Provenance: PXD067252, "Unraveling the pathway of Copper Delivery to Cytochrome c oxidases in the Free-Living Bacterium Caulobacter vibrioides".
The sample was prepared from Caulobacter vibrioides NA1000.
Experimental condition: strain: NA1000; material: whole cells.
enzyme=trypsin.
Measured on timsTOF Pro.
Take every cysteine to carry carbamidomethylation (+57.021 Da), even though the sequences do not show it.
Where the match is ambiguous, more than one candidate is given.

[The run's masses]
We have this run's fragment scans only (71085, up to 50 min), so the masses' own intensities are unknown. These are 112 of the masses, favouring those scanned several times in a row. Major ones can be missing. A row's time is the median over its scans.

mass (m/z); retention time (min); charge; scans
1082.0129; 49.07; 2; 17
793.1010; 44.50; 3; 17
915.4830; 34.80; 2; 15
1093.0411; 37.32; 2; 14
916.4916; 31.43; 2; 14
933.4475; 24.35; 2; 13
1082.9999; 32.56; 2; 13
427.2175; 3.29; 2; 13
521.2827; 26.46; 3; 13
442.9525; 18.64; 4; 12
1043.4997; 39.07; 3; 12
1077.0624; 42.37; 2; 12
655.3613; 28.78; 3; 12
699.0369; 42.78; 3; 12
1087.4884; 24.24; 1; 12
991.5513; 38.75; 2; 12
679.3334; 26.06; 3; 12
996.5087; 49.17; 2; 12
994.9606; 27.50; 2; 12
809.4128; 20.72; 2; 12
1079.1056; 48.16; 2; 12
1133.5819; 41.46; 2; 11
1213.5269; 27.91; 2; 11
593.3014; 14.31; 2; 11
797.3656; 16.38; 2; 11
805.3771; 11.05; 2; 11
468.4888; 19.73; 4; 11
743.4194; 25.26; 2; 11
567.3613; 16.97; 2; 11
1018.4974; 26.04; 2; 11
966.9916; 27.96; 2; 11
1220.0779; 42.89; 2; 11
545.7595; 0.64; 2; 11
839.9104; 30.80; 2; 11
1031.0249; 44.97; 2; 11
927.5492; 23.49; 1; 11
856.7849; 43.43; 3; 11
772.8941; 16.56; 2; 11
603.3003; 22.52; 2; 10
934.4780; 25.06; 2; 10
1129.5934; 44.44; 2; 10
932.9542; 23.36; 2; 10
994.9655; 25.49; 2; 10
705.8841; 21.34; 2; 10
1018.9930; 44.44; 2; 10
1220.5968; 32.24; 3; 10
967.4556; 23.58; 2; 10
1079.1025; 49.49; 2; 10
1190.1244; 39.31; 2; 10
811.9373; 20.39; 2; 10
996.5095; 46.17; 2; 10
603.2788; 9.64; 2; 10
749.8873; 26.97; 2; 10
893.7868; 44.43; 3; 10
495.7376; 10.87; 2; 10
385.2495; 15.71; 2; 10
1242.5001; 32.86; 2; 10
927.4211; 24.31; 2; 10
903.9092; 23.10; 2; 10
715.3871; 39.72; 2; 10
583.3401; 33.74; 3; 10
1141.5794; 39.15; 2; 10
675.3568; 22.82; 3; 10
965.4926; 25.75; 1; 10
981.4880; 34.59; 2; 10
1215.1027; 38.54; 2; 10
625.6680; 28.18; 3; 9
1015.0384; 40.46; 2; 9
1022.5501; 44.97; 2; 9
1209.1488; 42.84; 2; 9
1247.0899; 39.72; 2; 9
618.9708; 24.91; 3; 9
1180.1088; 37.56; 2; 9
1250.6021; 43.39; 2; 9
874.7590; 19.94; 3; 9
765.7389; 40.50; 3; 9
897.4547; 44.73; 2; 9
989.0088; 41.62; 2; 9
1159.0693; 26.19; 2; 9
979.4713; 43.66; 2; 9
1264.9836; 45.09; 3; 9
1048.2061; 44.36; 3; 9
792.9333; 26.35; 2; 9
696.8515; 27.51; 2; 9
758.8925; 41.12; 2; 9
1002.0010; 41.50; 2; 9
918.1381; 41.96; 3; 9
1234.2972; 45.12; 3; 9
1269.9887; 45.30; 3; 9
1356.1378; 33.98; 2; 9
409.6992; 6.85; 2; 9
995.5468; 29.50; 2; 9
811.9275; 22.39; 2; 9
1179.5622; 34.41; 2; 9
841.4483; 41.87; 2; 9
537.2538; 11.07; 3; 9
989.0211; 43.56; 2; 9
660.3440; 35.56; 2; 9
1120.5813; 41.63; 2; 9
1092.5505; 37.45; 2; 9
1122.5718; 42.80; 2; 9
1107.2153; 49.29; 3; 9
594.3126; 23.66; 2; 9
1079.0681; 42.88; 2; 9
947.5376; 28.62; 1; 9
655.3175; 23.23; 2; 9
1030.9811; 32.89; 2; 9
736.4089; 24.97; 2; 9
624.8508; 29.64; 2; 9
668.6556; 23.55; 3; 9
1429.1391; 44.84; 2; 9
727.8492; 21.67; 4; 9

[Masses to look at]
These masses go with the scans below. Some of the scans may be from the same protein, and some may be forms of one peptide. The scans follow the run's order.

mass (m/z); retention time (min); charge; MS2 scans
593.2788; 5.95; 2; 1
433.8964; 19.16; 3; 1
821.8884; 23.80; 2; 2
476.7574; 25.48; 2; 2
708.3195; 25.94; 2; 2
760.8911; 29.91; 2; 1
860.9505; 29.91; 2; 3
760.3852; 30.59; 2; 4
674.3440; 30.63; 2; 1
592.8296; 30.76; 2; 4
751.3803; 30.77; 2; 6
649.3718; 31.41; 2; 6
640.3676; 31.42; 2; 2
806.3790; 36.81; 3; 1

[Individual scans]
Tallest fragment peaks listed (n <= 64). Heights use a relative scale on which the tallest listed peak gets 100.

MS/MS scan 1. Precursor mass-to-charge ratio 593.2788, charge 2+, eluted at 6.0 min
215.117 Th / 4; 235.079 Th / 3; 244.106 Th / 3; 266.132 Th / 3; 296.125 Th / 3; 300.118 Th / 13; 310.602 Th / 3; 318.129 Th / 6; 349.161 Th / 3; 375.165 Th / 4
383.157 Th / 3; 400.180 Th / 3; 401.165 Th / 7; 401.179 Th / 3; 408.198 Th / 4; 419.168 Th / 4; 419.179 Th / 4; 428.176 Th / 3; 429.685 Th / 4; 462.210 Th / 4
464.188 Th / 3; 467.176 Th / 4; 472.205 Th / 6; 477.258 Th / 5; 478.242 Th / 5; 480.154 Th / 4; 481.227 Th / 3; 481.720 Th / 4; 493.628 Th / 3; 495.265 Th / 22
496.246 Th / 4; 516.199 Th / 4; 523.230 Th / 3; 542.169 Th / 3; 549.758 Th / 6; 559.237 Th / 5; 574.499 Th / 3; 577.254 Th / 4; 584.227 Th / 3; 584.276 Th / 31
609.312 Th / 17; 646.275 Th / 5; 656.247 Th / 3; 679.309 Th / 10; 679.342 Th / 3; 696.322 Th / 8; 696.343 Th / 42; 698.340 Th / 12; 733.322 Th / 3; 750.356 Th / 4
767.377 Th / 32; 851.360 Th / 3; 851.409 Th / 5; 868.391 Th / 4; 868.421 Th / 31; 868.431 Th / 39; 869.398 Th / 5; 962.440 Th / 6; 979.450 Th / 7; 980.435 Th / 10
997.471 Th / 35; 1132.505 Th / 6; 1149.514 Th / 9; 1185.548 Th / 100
Peak identities:
| m/z | ion |
|---|---|
| 495.265 | y4 |
| 609.312 | y5 +N |
| 696.343 | y6 +S |
| 767.377 | y7 +A |
| 868.431 | y8 +T |
| 997.471 | y9 +E |
| 549.758 | y10++ +T |
| 318.129 | b3 +STE |
| 419.179 | b4 +T |
| 577.254 | b6 +AS |
| 477.258 | y4-H2O |
| 478.242 | y4-NH3 |
| 679.309 | y6-NH3 |
| 750.356 | y7-NH3 |
| 851.409 | y8-NH3 |
| 979.450 | y9-H2O |
| 980.435 | y9-NH3 |
| 300.118 | b3-H2O |
| 401.165 | b4-H2O |
| 472.205 | b5-H2O |
| 559.237 | b6-H2O |
| 584.276 | p-H2O++ |
| 1185.548 | p |
| 349.161 | int PNH |
Likeliest peptide: STETASNPNHK
Estimated confidence: 99%
Could also be: n/a

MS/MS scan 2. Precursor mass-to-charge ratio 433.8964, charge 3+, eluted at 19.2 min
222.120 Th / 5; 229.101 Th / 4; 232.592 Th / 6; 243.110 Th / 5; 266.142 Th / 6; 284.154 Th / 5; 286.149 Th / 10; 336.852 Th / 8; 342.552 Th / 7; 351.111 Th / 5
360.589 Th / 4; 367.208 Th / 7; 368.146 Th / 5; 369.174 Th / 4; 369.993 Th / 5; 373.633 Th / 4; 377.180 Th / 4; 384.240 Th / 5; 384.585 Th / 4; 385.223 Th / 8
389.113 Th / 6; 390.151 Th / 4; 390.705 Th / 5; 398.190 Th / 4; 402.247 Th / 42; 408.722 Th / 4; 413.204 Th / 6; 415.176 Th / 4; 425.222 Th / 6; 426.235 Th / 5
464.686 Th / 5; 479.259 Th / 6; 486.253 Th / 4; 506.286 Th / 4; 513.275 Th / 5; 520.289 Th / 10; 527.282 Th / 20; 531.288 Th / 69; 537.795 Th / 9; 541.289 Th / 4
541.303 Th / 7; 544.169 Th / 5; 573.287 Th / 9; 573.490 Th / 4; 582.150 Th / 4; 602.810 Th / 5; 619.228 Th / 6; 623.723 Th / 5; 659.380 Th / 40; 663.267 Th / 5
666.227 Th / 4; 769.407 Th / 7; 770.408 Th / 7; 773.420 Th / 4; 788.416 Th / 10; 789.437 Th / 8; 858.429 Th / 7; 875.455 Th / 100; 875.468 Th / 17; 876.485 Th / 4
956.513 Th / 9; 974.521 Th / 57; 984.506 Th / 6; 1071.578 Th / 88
Peak identities:
| m/z | ion |
|---|---|
| 402.247 | y3 +VQR |
| 531.288 | y4 +E |
| 659.380 | y5 +K |
| 788.416 | y6 +E |
| 875.455 | y7 +S |
| 974.521 | y8 +V |
| 1071.578 | y9 +P |
| 229.101 | b2 +PM |
| 425.222 | b4 +PV |
| 286.149 | y2-NH3 |
| 385.223 | y3-NH3 |
| 513.275 | y4-H2O |
| 770.408 | y6-H2O |
| 858.429 | y7-NH3 |
| 956.513 | y8-H2O |
| 479.259 | y8-NH3++ |
| 527.282 | y9-H2O++ |
| 413.204 | int PVSE |
| 486.253 | int EKEV |
Likeliest peptide: PMPVSEKEVQR
Estimated confidence: 99%
Could also be: n/a

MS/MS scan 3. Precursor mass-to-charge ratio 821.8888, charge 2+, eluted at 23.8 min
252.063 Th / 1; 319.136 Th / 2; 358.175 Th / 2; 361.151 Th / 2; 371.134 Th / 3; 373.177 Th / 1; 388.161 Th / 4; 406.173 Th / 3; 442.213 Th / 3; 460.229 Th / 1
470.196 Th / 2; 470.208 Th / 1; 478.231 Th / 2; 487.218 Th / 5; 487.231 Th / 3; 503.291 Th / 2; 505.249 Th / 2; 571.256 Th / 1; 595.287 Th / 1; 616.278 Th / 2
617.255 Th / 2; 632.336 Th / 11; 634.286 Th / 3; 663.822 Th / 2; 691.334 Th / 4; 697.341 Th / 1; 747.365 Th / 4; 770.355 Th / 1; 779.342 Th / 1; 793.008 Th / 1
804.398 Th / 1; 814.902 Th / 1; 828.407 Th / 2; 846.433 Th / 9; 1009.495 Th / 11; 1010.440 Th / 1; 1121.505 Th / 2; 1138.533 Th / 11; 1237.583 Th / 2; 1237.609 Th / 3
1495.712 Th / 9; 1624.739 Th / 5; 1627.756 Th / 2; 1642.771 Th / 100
Peak identities:
| m/z | ion |
|---|---|
| 503.291 | y4 |
| 632.336 | y5 +E |
| 747.365 | y6 +D |
| 846.433 | y7 +V |
| 1009.495 | y8 +Y |
| 1138.533 | y9 +E |
| 1237.609 | y10 +V |
| 691.334 | y12++ +GS |
| 1495.712 | y13 +N |
| 406.173 | b4 |
| 634.286 | b6 +VE |
| 1121.505 | y9-NH3 |
| 388.161 | b4-H2O |
| 487.231 | b5-H2O |
| 616.278 | b6-H2O |
| 617.255 | b6-NH3 |
| 779.342 | b7-H2O |
| 1642.771 | p |
| 358.175 | int NGSV |
Likeliest peptide: FNGSVEYVDEEKAR
Estimated confidence: 99%
Could also be: n/a

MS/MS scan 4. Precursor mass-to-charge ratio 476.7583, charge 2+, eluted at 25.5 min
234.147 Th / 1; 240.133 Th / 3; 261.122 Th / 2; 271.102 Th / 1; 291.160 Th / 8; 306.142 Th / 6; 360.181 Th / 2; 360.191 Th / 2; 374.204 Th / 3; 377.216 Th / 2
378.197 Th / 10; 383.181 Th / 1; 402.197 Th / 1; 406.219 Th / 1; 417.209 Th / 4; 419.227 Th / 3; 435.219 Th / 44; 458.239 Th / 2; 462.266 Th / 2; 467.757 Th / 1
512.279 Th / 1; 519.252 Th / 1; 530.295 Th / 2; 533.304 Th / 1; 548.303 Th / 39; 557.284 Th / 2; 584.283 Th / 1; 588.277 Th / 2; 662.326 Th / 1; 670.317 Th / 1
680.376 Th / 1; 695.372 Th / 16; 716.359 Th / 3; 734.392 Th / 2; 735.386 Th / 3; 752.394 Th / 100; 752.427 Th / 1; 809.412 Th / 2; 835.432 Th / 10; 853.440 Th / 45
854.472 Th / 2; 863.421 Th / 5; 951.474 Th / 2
Peak identities:
| m/z | ion |
|---|---|
| 234.147 | y2 +SK |
| 378.197 | y4 +SG |
| 435.219 | y5 +G |
| 548.303 | y6 +L |
| 695.372 | y7 +F |
| 752.394 | y8 +G |
| 853.440 | y9 +T |
| 360.191 | y4-H2O |
| 417.209 | y5-H2O |
| 530.295 | y6-H2O |
| 835.432 | y9-H2O |
| 240.133 | b3-H2O |
| 467.757 | p-H2O++ |
| 306.142 | int TGF |
| 419.227 | int TGFL |
Likeliest peptide: VTGFLGSGSK
Estimated confidence: 99%
Could also be: n/a

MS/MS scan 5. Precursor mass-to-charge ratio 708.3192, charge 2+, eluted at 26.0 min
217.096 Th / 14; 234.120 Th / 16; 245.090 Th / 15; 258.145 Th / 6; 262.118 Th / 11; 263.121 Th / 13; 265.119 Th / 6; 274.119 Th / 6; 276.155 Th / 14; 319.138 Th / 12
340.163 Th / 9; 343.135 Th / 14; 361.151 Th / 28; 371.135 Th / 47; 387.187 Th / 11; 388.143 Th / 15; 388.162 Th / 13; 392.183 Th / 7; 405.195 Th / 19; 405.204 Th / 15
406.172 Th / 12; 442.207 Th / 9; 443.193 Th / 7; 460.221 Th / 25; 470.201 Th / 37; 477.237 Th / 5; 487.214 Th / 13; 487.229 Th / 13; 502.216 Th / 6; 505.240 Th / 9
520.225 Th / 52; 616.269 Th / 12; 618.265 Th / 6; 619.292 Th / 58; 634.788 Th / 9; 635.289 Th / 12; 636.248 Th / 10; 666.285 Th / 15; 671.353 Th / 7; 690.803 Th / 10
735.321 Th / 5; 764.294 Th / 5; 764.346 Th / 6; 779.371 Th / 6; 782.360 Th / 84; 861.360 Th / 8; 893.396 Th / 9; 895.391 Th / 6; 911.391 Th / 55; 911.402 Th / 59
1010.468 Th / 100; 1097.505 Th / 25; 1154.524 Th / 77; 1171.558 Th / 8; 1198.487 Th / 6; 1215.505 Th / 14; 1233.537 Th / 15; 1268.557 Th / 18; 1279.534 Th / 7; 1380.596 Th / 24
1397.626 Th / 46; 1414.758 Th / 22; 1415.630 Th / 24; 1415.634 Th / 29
Compared with scan 3, this peptide measures about 227.14 Da lighter. The peaks in common include that scan's b4. Shifted by that mass: scan 3's y4 to 276.155 (y2 here), y5 to 405.195 (y3 here), y6 to 520.225 (y4 here), y7 to 619.292 (y5 here), y8 to 782.360 (y6 here).
Peak identities:
| m/z | ion |
|---|---|
| 276.155 | y2 +EK |
| 405.195 | y3 +E |
| 520.225 | y4 +D |
| 619.292 | y5 +V |
| 782.360 | y6 +Y |
| 911.402 | y7 +E |
| 1010.468 | y8 +V |
| 1097.505 | y9 +S |
| 1154.524 | y10 +G |
| 1268.557 | y11 +N |
| 634.788 | y11++ |
| 262.118 | b2 +FN |
| 319.138 | b3 +G |
| 406.172 | b4 +S |
| 505.240 | b5 +V |
| 258.145 | y2-H2O |
| 387.187 | y3-H2O |
| 502.216 | y4-H2O |
| 764.346 | y6-H2O |
| 893.396 | y7-H2O |
| 245.090 | b2-NH3 |
| 388.162 | b4-H2O |
| 487.229 | b5-H2O |
| 616.269 | b6-H2O |
| 234.120 | a2 |
| 1415.630 | p |
| 392.183 | int VEY |
| 635.289 | y11++ isotope |
Likeliest peptide: FNGSVEYVDEEK
Estimated confidence: 99%
Could also be: n/a

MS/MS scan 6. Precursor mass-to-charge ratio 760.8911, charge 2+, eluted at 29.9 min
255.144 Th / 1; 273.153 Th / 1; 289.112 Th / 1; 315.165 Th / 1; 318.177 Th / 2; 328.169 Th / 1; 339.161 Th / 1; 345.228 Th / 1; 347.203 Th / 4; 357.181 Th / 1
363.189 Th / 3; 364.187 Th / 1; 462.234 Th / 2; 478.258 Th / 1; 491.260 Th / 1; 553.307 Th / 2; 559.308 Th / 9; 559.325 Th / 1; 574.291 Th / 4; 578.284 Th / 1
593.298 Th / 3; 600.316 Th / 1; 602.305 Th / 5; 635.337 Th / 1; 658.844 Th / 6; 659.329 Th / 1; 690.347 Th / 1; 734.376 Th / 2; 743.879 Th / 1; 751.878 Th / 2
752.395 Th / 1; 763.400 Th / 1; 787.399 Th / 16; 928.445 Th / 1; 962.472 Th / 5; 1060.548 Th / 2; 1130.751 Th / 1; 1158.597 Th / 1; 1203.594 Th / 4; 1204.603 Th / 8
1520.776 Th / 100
Peak identities:
| m/z | ion |
|---|---|
| 363.189 | y3 +SEK |
| 559.308 | y5 +PV |
| 690.347 | y6 +M |
| 787.399 | y7 +P |
| 1203.594 | y12 |
| 602.305 | y12++ |
| 658.844 | y13++ +L |
| 318.177 | b3 +GFL |
| 462.234 | b5 +GS |
| 734.376 | b8 +GSK |
| 962.472 | b10 +PM |
| 1158.597 | b12 +PV |
| 593.298 | y12-H2O++ |
| 751.878 | p-H2O++ |
| 1520.776 | p |
| 255.144 | int GSK-H2O |
| 273.153 | int GSK |
| 289.112 | int GSGS |
| 315.165 | int LGSG |
| 328.169 | int MPV |
Likeliest peptide: GFLGSGSKPMPVSEK
Estimated confidence: 99%
Could also be: n/a

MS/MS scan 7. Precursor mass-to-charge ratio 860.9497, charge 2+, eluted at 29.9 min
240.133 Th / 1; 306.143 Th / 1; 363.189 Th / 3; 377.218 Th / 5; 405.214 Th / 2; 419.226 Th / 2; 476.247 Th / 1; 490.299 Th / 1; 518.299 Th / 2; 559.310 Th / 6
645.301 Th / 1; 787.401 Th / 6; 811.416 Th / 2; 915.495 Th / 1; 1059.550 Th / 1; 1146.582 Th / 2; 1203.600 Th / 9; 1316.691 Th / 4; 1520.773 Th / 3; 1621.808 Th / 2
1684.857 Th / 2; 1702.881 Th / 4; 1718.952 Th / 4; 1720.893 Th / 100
Relative to scan 6, this peptide measures about 200.12 Da heavier. Shared peaks include scan 6's y3, y5, y7 and y12. Moved by the same mass: scan 6's b3 to 518.299 (b5 here).
Peak identities:
| m/z | ion |
|---|---|
| 363.189 | y3 +SEK |
| 559.310 | y5 +PV |
| 787.401 | y7 +PM |
| 915.495 | y8 +K |
| 1059.550 | y10 +GS |
| 1146.582 | y11 +S |
| 1203.600 | y12 +G |
| 1316.691 | y13 +L |
| 1520.773 | y15 +GF |
| 1621.808 | y16 +T |
| 811.416 | y16++ |
| 405.214 | b4 |
| 518.299 | b5 +L |
| 240.133 | b3-H2O |
| 377.218 | a4 |
| 490.299 | a5 |
| 1720.893 | p |
| 306.143 | int TGF |
| 419.226 | int TGFL |
Likeliest peptide: VTGFLGSGSKPMPVSEK
Estimated confidence: 99%
Could also be: n/a

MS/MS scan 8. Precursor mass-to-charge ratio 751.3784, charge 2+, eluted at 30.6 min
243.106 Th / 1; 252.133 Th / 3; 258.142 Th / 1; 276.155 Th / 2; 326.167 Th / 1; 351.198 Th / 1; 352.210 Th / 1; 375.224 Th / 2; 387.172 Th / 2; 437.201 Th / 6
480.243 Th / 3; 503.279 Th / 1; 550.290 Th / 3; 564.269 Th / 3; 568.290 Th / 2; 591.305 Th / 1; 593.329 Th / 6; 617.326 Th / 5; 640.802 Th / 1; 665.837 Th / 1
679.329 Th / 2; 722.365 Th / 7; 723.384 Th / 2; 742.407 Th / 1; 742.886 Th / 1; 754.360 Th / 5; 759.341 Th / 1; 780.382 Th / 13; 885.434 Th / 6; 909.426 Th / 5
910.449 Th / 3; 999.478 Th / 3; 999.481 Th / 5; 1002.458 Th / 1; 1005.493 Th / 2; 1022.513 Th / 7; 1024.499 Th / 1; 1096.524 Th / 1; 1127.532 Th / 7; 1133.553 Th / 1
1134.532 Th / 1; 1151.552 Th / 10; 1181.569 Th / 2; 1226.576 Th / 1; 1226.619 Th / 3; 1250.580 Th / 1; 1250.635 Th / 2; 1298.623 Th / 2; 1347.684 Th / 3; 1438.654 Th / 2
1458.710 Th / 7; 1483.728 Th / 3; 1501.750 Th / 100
Peak identities:
| m/z | ion |
|---|---|
| 276.155 | y2 +EK |
| 375.224 | y3 +V |
| 503.279 | y4 +Q |
| 617.326 | y5 +N |
| 780.382 | y6 +Y |
| 909.426 | y7 +E |
| 1022.513 | y8 +L |
| 1151.552 | y9 +E |
| 1250.635 | y10 +V |
| 1347.684 | y11 +P |
| 252.133 | b3 +AT[-18.0106]P |
| 351.198 | b4 +V |
| 480.243 | b5 +E |
| 593.329 | b6 +L |
| 722.365 | b7 +E |
| 885.434 | b8 +Y |
| 999.478 | b9 +N |
| 1127.532 | b10 +Q |
| 1226.619 | b11 +V |
| 258.142 | y2-H2O |
| 1005.493 | y8-NH3 |
| 1133.553 | y9-H2O |
| 1134.532 | y9-NH3 |
| 665.837 | y11-NH3++ |
| 1501.750 | p |
| 326.167 | int PVE |
Likeliest peptide: AT[-18.0106]PVELEYNQVEK
Estimated confidence: 85%
Could also be: another sequence or form, probability 15%

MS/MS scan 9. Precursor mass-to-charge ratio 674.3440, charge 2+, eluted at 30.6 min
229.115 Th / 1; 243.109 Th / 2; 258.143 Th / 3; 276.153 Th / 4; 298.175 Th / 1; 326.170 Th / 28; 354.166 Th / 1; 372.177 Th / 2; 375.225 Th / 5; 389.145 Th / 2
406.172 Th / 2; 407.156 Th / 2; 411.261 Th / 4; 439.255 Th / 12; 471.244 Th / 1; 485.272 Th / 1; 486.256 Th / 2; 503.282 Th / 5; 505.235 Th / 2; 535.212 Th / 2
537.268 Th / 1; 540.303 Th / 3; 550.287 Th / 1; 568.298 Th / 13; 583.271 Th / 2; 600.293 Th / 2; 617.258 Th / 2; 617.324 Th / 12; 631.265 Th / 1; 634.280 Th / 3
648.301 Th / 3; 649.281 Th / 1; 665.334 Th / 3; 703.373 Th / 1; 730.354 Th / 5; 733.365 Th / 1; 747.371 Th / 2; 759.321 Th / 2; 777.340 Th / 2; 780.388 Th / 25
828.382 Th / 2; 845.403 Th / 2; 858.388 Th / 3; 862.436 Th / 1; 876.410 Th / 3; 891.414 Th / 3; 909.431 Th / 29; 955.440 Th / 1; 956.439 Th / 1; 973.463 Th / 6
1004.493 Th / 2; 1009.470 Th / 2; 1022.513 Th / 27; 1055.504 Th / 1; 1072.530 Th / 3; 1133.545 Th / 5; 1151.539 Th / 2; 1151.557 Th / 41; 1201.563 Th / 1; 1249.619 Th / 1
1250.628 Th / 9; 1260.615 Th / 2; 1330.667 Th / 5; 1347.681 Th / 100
Against scan 8, this peptide measures about 154.07 Da lighter. The peaks in common include that scan's y3, y4, y5, y6, y7, y8, y9 and y10. Shifted by that mass: scan 8's b5 to 326.170 (b3 here), b6 to 439.255 (b4 here), b7 to 568.298 (b5 here), b9 to 845.403 (b7 here), b10 to 973.463 (b8 here).
Peak identities:
| m/z | ion |
|---|---|
| 276.153 | y2 +EK |
| 375.225 | y3 +V |
| 503.282 | y4 +Q |
| 617.324 | y5 +N |
| 780.388 | y6 +Y |
| 909.431 | y7 +E |
| 1022.513 | y8 +L |
| 1151.557 | y9 +E |
| 1250.628 | y10 +V |
| 326.170 | b3 +PVE |
| 439.255 | b4 +L |
| 568.298 | b5 +E |
| 845.403 | b7 +YN |
| 973.463 | b8 +Q |
| 1072.530 | b9 +V |
| 1201.563 | b10 +E |
| 258.143 | y2-H2O |
| 485.272 | y4-H2O |
| 486.256 | y4-NH3 |
| 600.293 | y5-NH3 |
| 891.414 | y7-H2O |
| 1133.545 | y9-H2O |
| 550.287 | b5-H2O |
| 828.382 | b7-NH3 |
| 956.439 | b8-NH3 |
| 1055.504 | b9-NH3 |
| 298.175 | a3 |
| 411.261 | a4 |
| 540.303 | a5 |
| 665.334 | p-H2O++ |
| 1347.681 | p |
| 243.109 | int NQ |
| 354.166 | int ELE-H2O |
| 372.177 | int ELE |
| 389.145 | int EYN-H2O |
| 406.172 | int YNQ |
| 407.156 | int EYN |
| 471.244 | int VELE |
| 535.212 | int EYNQ |
Likeliest peptide: PVELEYNQVEK
Estimated confidence: 99%
Could also be: n/a

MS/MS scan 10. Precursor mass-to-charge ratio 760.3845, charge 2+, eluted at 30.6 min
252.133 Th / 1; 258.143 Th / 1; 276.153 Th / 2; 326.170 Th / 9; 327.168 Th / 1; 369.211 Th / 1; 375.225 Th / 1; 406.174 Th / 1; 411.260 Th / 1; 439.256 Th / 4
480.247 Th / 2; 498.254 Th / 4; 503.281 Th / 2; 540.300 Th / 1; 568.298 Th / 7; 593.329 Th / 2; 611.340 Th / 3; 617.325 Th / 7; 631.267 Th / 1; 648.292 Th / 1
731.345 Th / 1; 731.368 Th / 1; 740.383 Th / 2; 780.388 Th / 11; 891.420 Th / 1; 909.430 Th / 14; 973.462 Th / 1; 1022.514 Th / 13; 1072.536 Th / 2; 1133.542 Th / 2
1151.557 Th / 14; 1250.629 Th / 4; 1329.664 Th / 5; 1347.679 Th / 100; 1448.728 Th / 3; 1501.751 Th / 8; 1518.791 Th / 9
Compared with scan 8, this peptide measures about 18.01 Da heavier. The peaks in common include that scan's y4, y5, y6, y7, y8, y9, y10 and y11. Shifted by that mass: scan 8's b4 to 369.211, b5 to 498.254, b6 to 611.340, b7 to 740.383.
Peak identities:
| m/z | ion |
|---|---|
| 276.153 | y2 +EK |
| 375.225 | y3 +V |
| 503.281 | y4 +Q |
| 617.325 | y5 +N |
| 780.388 | y6 +Y |
| 909.430 | y7 +E |
| 1022.514 | y8 +L |
| 1151.557 | y9 +E |
| 1250.629 | y10 +V |
| 1347.679 | y11 +P |
| 1448.728 | y12 +T |
| 369.211 | b4 |
| 498.254 | b5 +E |
| 611.340 | b6 +L |
| 740.383 | b7 +E |
| 258.143 | y2-H2O |
| 891.420 | y7-H2O |
| 1133.542 | y9-H2O |
| 1329.664 | y11-H2O |
| 252.133 | b3-H2O |
| 480.247 | b5-H2O |
| 593.329 | b6-H2O |
| 326.170 | int PVE |
| 406.174 | int YNQ |
| 439.256 | int PVEL |
| 568.298 | int PVELE |
Likeliest peptide: ATPVELEYNQVEK
Estimated confidence: 99%
Could also be: n/a

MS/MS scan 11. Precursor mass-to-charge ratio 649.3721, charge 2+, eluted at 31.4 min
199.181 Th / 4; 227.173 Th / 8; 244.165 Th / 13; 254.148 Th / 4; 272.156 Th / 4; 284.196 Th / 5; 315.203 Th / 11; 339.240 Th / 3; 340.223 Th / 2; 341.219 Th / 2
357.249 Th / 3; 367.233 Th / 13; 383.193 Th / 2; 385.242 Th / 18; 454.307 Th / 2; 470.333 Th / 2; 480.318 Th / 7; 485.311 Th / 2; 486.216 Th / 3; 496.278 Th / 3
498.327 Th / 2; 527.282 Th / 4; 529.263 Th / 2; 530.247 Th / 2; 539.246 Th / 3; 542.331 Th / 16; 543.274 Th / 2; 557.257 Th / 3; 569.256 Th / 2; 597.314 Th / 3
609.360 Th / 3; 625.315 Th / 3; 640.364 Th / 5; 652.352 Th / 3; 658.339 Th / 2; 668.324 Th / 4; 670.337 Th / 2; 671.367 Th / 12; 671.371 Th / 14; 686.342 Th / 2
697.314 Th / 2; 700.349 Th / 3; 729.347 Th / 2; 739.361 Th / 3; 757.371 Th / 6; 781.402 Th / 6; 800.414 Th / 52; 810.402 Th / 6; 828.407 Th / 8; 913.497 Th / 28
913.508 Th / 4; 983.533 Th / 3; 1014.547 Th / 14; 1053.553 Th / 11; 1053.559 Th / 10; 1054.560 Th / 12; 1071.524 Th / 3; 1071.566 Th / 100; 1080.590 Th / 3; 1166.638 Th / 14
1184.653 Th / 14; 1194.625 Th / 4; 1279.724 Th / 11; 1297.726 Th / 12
Peak identities:
| m/z | ion |
|---|---|
| 244.165 | y2 +PK |
| 315.203 | y3 +A |
| 485.311 | y5 +VA |
| 542.331 | y6 +G |
| 671.371 | y7 +E |
| 800.414 | y8 +E |
| 913.497 | y9 +I |
| 1014.547 | y10 +T |
| 1071.566 | y11 +G |
| 1184.653 | y12 +I |
| 227.173 | b2 +II |
| 284.196 | b3 +G |
| 385.242 | b4 +T |
| 498.327 | b5 +I |
| 983.533 | b10 |
| 1054.560 | b11 +A |
| 1053.559 | y11-H2O |
| 527.282 | y11-H2O++ |
| 1166.638 | y12-H2O |
| 367.233 | b4-H2O |
| 480.318 | b5-H2O |
| 609.360 | b6-H2O |
| 199.181 | a2 |
| 357.249 | a4 |
| 470.333 | a5 |
| 640.364 | p-H2O++ |
| 1297.726 | p |
Likeliest peptide: IIGTIEEGVAAPK
Estimated confidence: 99%
Could also be: n/a

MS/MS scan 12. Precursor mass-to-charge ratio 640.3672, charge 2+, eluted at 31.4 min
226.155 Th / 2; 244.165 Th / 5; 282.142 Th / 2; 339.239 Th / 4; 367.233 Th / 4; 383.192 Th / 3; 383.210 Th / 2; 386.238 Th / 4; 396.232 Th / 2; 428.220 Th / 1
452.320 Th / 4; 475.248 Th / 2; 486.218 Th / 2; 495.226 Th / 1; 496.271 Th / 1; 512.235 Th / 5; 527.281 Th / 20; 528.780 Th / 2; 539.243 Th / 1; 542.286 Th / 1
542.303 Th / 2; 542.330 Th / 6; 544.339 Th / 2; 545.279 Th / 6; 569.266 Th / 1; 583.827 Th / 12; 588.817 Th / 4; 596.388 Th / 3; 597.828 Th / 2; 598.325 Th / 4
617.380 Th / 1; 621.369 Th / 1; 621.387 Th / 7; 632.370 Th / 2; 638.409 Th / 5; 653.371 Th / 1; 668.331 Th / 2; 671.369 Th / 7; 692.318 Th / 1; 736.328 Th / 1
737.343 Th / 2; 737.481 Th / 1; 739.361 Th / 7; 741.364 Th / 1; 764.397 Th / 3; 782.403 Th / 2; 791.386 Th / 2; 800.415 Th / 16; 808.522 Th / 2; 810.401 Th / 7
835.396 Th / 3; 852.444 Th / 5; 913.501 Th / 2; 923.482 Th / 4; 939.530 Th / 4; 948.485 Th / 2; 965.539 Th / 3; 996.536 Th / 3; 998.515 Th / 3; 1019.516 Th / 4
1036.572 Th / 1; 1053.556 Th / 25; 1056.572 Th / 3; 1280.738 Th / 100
Relative to scan 11, this peptide measures about 18.01 Da lighter. The peaks in common include that scan's y2, y6, y7, y8 and y9. Shifted by that mass: scan 11's b4 to 367.233, b10 to 965.539, b11 to 1036.572, y10 to 996.536, y11 to 1053.556.
Peak identities:
| m/z | ion |
|---|---|
| 244.165 | y2 +PK |
| 386.238 | y4 +AA |
| 542.330 | y6 +GV |
| 671.369 | y7 +E |
| 800.415 | y8 +E |
| 913.501 | y9 +I |
| 996.536 | y10 +T[-18.0106] |
| 1053.556 | y11 +G |
| 527.281 | y11++ |
| 583.827 | y12++ +I |
| 367.233 | b4 |
| 965.539 | b10 |
| 1036.572 | b11 +A |
| 226.155 | y2-H2O |
| 653.371 | y7-H2O |
| 782.403 | y8-H2O |
| 339.239 | a4 |
| 383.192 | int GT[-18.0106]IE |
Likeliest peptide: IIGT[-18.0106]IEEGVAAPK
Estimated confidence: 90%
Could also be: n/a

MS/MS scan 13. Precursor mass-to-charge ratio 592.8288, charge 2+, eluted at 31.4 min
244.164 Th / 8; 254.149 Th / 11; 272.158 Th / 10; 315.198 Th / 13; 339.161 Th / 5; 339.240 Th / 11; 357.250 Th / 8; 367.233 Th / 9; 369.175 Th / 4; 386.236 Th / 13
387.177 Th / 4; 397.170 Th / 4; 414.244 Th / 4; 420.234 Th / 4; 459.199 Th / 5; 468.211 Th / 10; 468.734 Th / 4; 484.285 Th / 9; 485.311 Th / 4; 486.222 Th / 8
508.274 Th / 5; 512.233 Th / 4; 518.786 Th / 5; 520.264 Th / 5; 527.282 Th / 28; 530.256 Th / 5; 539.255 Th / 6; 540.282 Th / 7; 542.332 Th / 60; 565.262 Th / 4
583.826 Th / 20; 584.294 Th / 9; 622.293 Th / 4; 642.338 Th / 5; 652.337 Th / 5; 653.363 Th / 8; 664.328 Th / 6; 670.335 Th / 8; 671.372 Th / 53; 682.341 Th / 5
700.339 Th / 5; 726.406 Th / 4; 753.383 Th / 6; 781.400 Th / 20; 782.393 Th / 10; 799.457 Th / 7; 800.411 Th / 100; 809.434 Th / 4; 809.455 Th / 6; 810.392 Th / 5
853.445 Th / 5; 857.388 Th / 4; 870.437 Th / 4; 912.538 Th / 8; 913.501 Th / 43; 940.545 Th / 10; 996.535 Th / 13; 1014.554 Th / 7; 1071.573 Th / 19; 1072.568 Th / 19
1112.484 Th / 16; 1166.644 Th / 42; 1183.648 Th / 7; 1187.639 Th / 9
Against scan 11, this peptide measures about 113.09 Da lighter. Recurring here: that scan's y3, y5, y6, y7, y8, y9, y10 and y11. Moved by the same mass: scan 11's b4 to 272.158 (b3 here).
Peak identities:
| m/z | ion |
|---|---|
| 244.164 | y2 +PK |
| 315.198 | y3 +A |
| 386.236 | y4 +A |
| 485.311 | y5 +V |
| 542.332 | y6 +G |
| 671.372 | y7 +E |
| 800.411 | y8 +E |
| 913.501 | y9 +I |
| 1014.554 | y10 +T |
| 1071.573 | y11 +G |
| 272.158 | b3 +IGT |
| 700.339 | b7 |
| 653.363 | y7-H2O |
| 782.393 | y8-H2O |
| 996.535 | y10-H2O |
| 527.282 | y11-H2O++ |
| 254.149 | b3-H2O |
| 367.233 | b4-H2O |
| 682.341 | b7-H2O |
| 781.400 | b8-H2O |
| 583.826 | p-H2O++ |
| 1072.568 | y11 isotope |
Likeliest peptide: IGTIEEGVAAPK
Estimated confidence: 99%
Could also be: n/a

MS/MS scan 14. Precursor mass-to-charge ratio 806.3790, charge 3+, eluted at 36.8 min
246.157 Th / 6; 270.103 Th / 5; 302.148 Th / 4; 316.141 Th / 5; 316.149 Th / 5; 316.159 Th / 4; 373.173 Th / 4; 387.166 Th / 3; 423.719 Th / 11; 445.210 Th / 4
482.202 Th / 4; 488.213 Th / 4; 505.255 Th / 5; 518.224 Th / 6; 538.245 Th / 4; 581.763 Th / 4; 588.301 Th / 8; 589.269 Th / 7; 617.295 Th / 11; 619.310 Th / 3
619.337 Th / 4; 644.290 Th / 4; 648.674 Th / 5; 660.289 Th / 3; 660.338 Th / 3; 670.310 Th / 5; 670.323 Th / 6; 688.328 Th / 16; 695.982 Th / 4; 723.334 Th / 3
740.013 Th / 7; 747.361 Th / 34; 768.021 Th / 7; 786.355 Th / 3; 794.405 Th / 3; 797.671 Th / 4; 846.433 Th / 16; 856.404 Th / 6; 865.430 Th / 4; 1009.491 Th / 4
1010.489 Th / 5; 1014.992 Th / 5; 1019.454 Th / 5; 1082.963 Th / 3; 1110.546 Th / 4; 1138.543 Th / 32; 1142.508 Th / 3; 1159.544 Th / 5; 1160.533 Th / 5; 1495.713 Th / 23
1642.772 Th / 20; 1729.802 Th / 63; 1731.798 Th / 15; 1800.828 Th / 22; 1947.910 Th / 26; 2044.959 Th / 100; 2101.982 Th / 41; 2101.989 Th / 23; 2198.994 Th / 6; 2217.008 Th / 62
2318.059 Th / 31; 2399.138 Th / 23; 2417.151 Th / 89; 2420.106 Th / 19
Against scan 3, the neutral mass is about 774.35 Da heavier. Shared peaks include scan 3's y6, y7, y8, y9 and y13.
Peak identities:
| m/z | ion |
|---|---|
| 246.157 | y2 +AR |
| 747.361 | y6 |
| 846.433 | y7 +V |
| 423.719 | y7++ |
| 1009.491 | y8 +Y |
| 505.255 | y8++ |
| 1138.543 | y9 +E |
| 619.310 | y10++ +V |
| 1495.713 | y13 +NGS |
| 1642.772 | y14 +F |
| 1729.802 | y15 +S |
| 1800.828 | y16 +A |
| 1947.910 | y17 +F |
| 2044.959 | y18 +P |
| 2101.982 | y19 +G |
| 2217.008 | y20 +D |
| 2318.059 | y21 +T |
| 1159.544 | y21++ |
| 316.149 | b3 +VTD |
| 373.173 | b4 +G |
| 617.295 | b6 +PF |
| 688.328 | b7 +A |
| 856.404 | y15-H2O++ |
| 2198.994 | y20-H2O |
| 670.323 | b7-H2O |
| 1019.454 | b10-NH3 |
| 660.338 | a7 |
| 302.148 | int GPF |
| 1010.489 | y8 isotope |
Likeliest peptide: VTDGPFASFNGSVEYVDEEKAR
Estimated confidence: 99%
Could also be: n/a

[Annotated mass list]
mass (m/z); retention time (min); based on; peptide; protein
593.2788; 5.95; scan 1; STETASNPNHK; nusG
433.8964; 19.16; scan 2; PMPVSEKEVQR; nusG
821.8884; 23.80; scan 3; FNGSVEYVDEEKAR; nusG
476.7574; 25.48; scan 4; VTGFLGSGSK; nusG
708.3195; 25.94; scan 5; FNGSVEYVDEEK; nusG
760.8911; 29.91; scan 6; GFLGSGSKPMPVSEK; nusG
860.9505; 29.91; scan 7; VTGFLGSGSKPMPVSEK; nusG
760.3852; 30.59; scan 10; ATPVELEYNQVEK; nusG
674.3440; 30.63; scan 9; PVELEYNQVEK; nusG
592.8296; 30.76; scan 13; IGTIEEGVAAPK; nusG
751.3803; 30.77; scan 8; AT[-18.0106]PVELEYNQVEK; nusG
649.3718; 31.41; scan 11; IIGTIEEGVAAPK; nusG
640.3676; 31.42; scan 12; IIGT[-18.0106]IEEGVAAPK; nusG
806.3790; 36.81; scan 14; VTDGPFASFNGSVEYVDEEKAR; nusG

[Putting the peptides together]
- Scans 1, 2, 3, 4, 5, 6, 7, 8, 9, 10, 11, 12, 13 and 14: 12 peptides of Transcription termination/antitermination protein NusG (nusG, A0A0H3CCY8). These scans cover residues 2-12, 93-126, 139-160 and 171-183 of its 185 residues.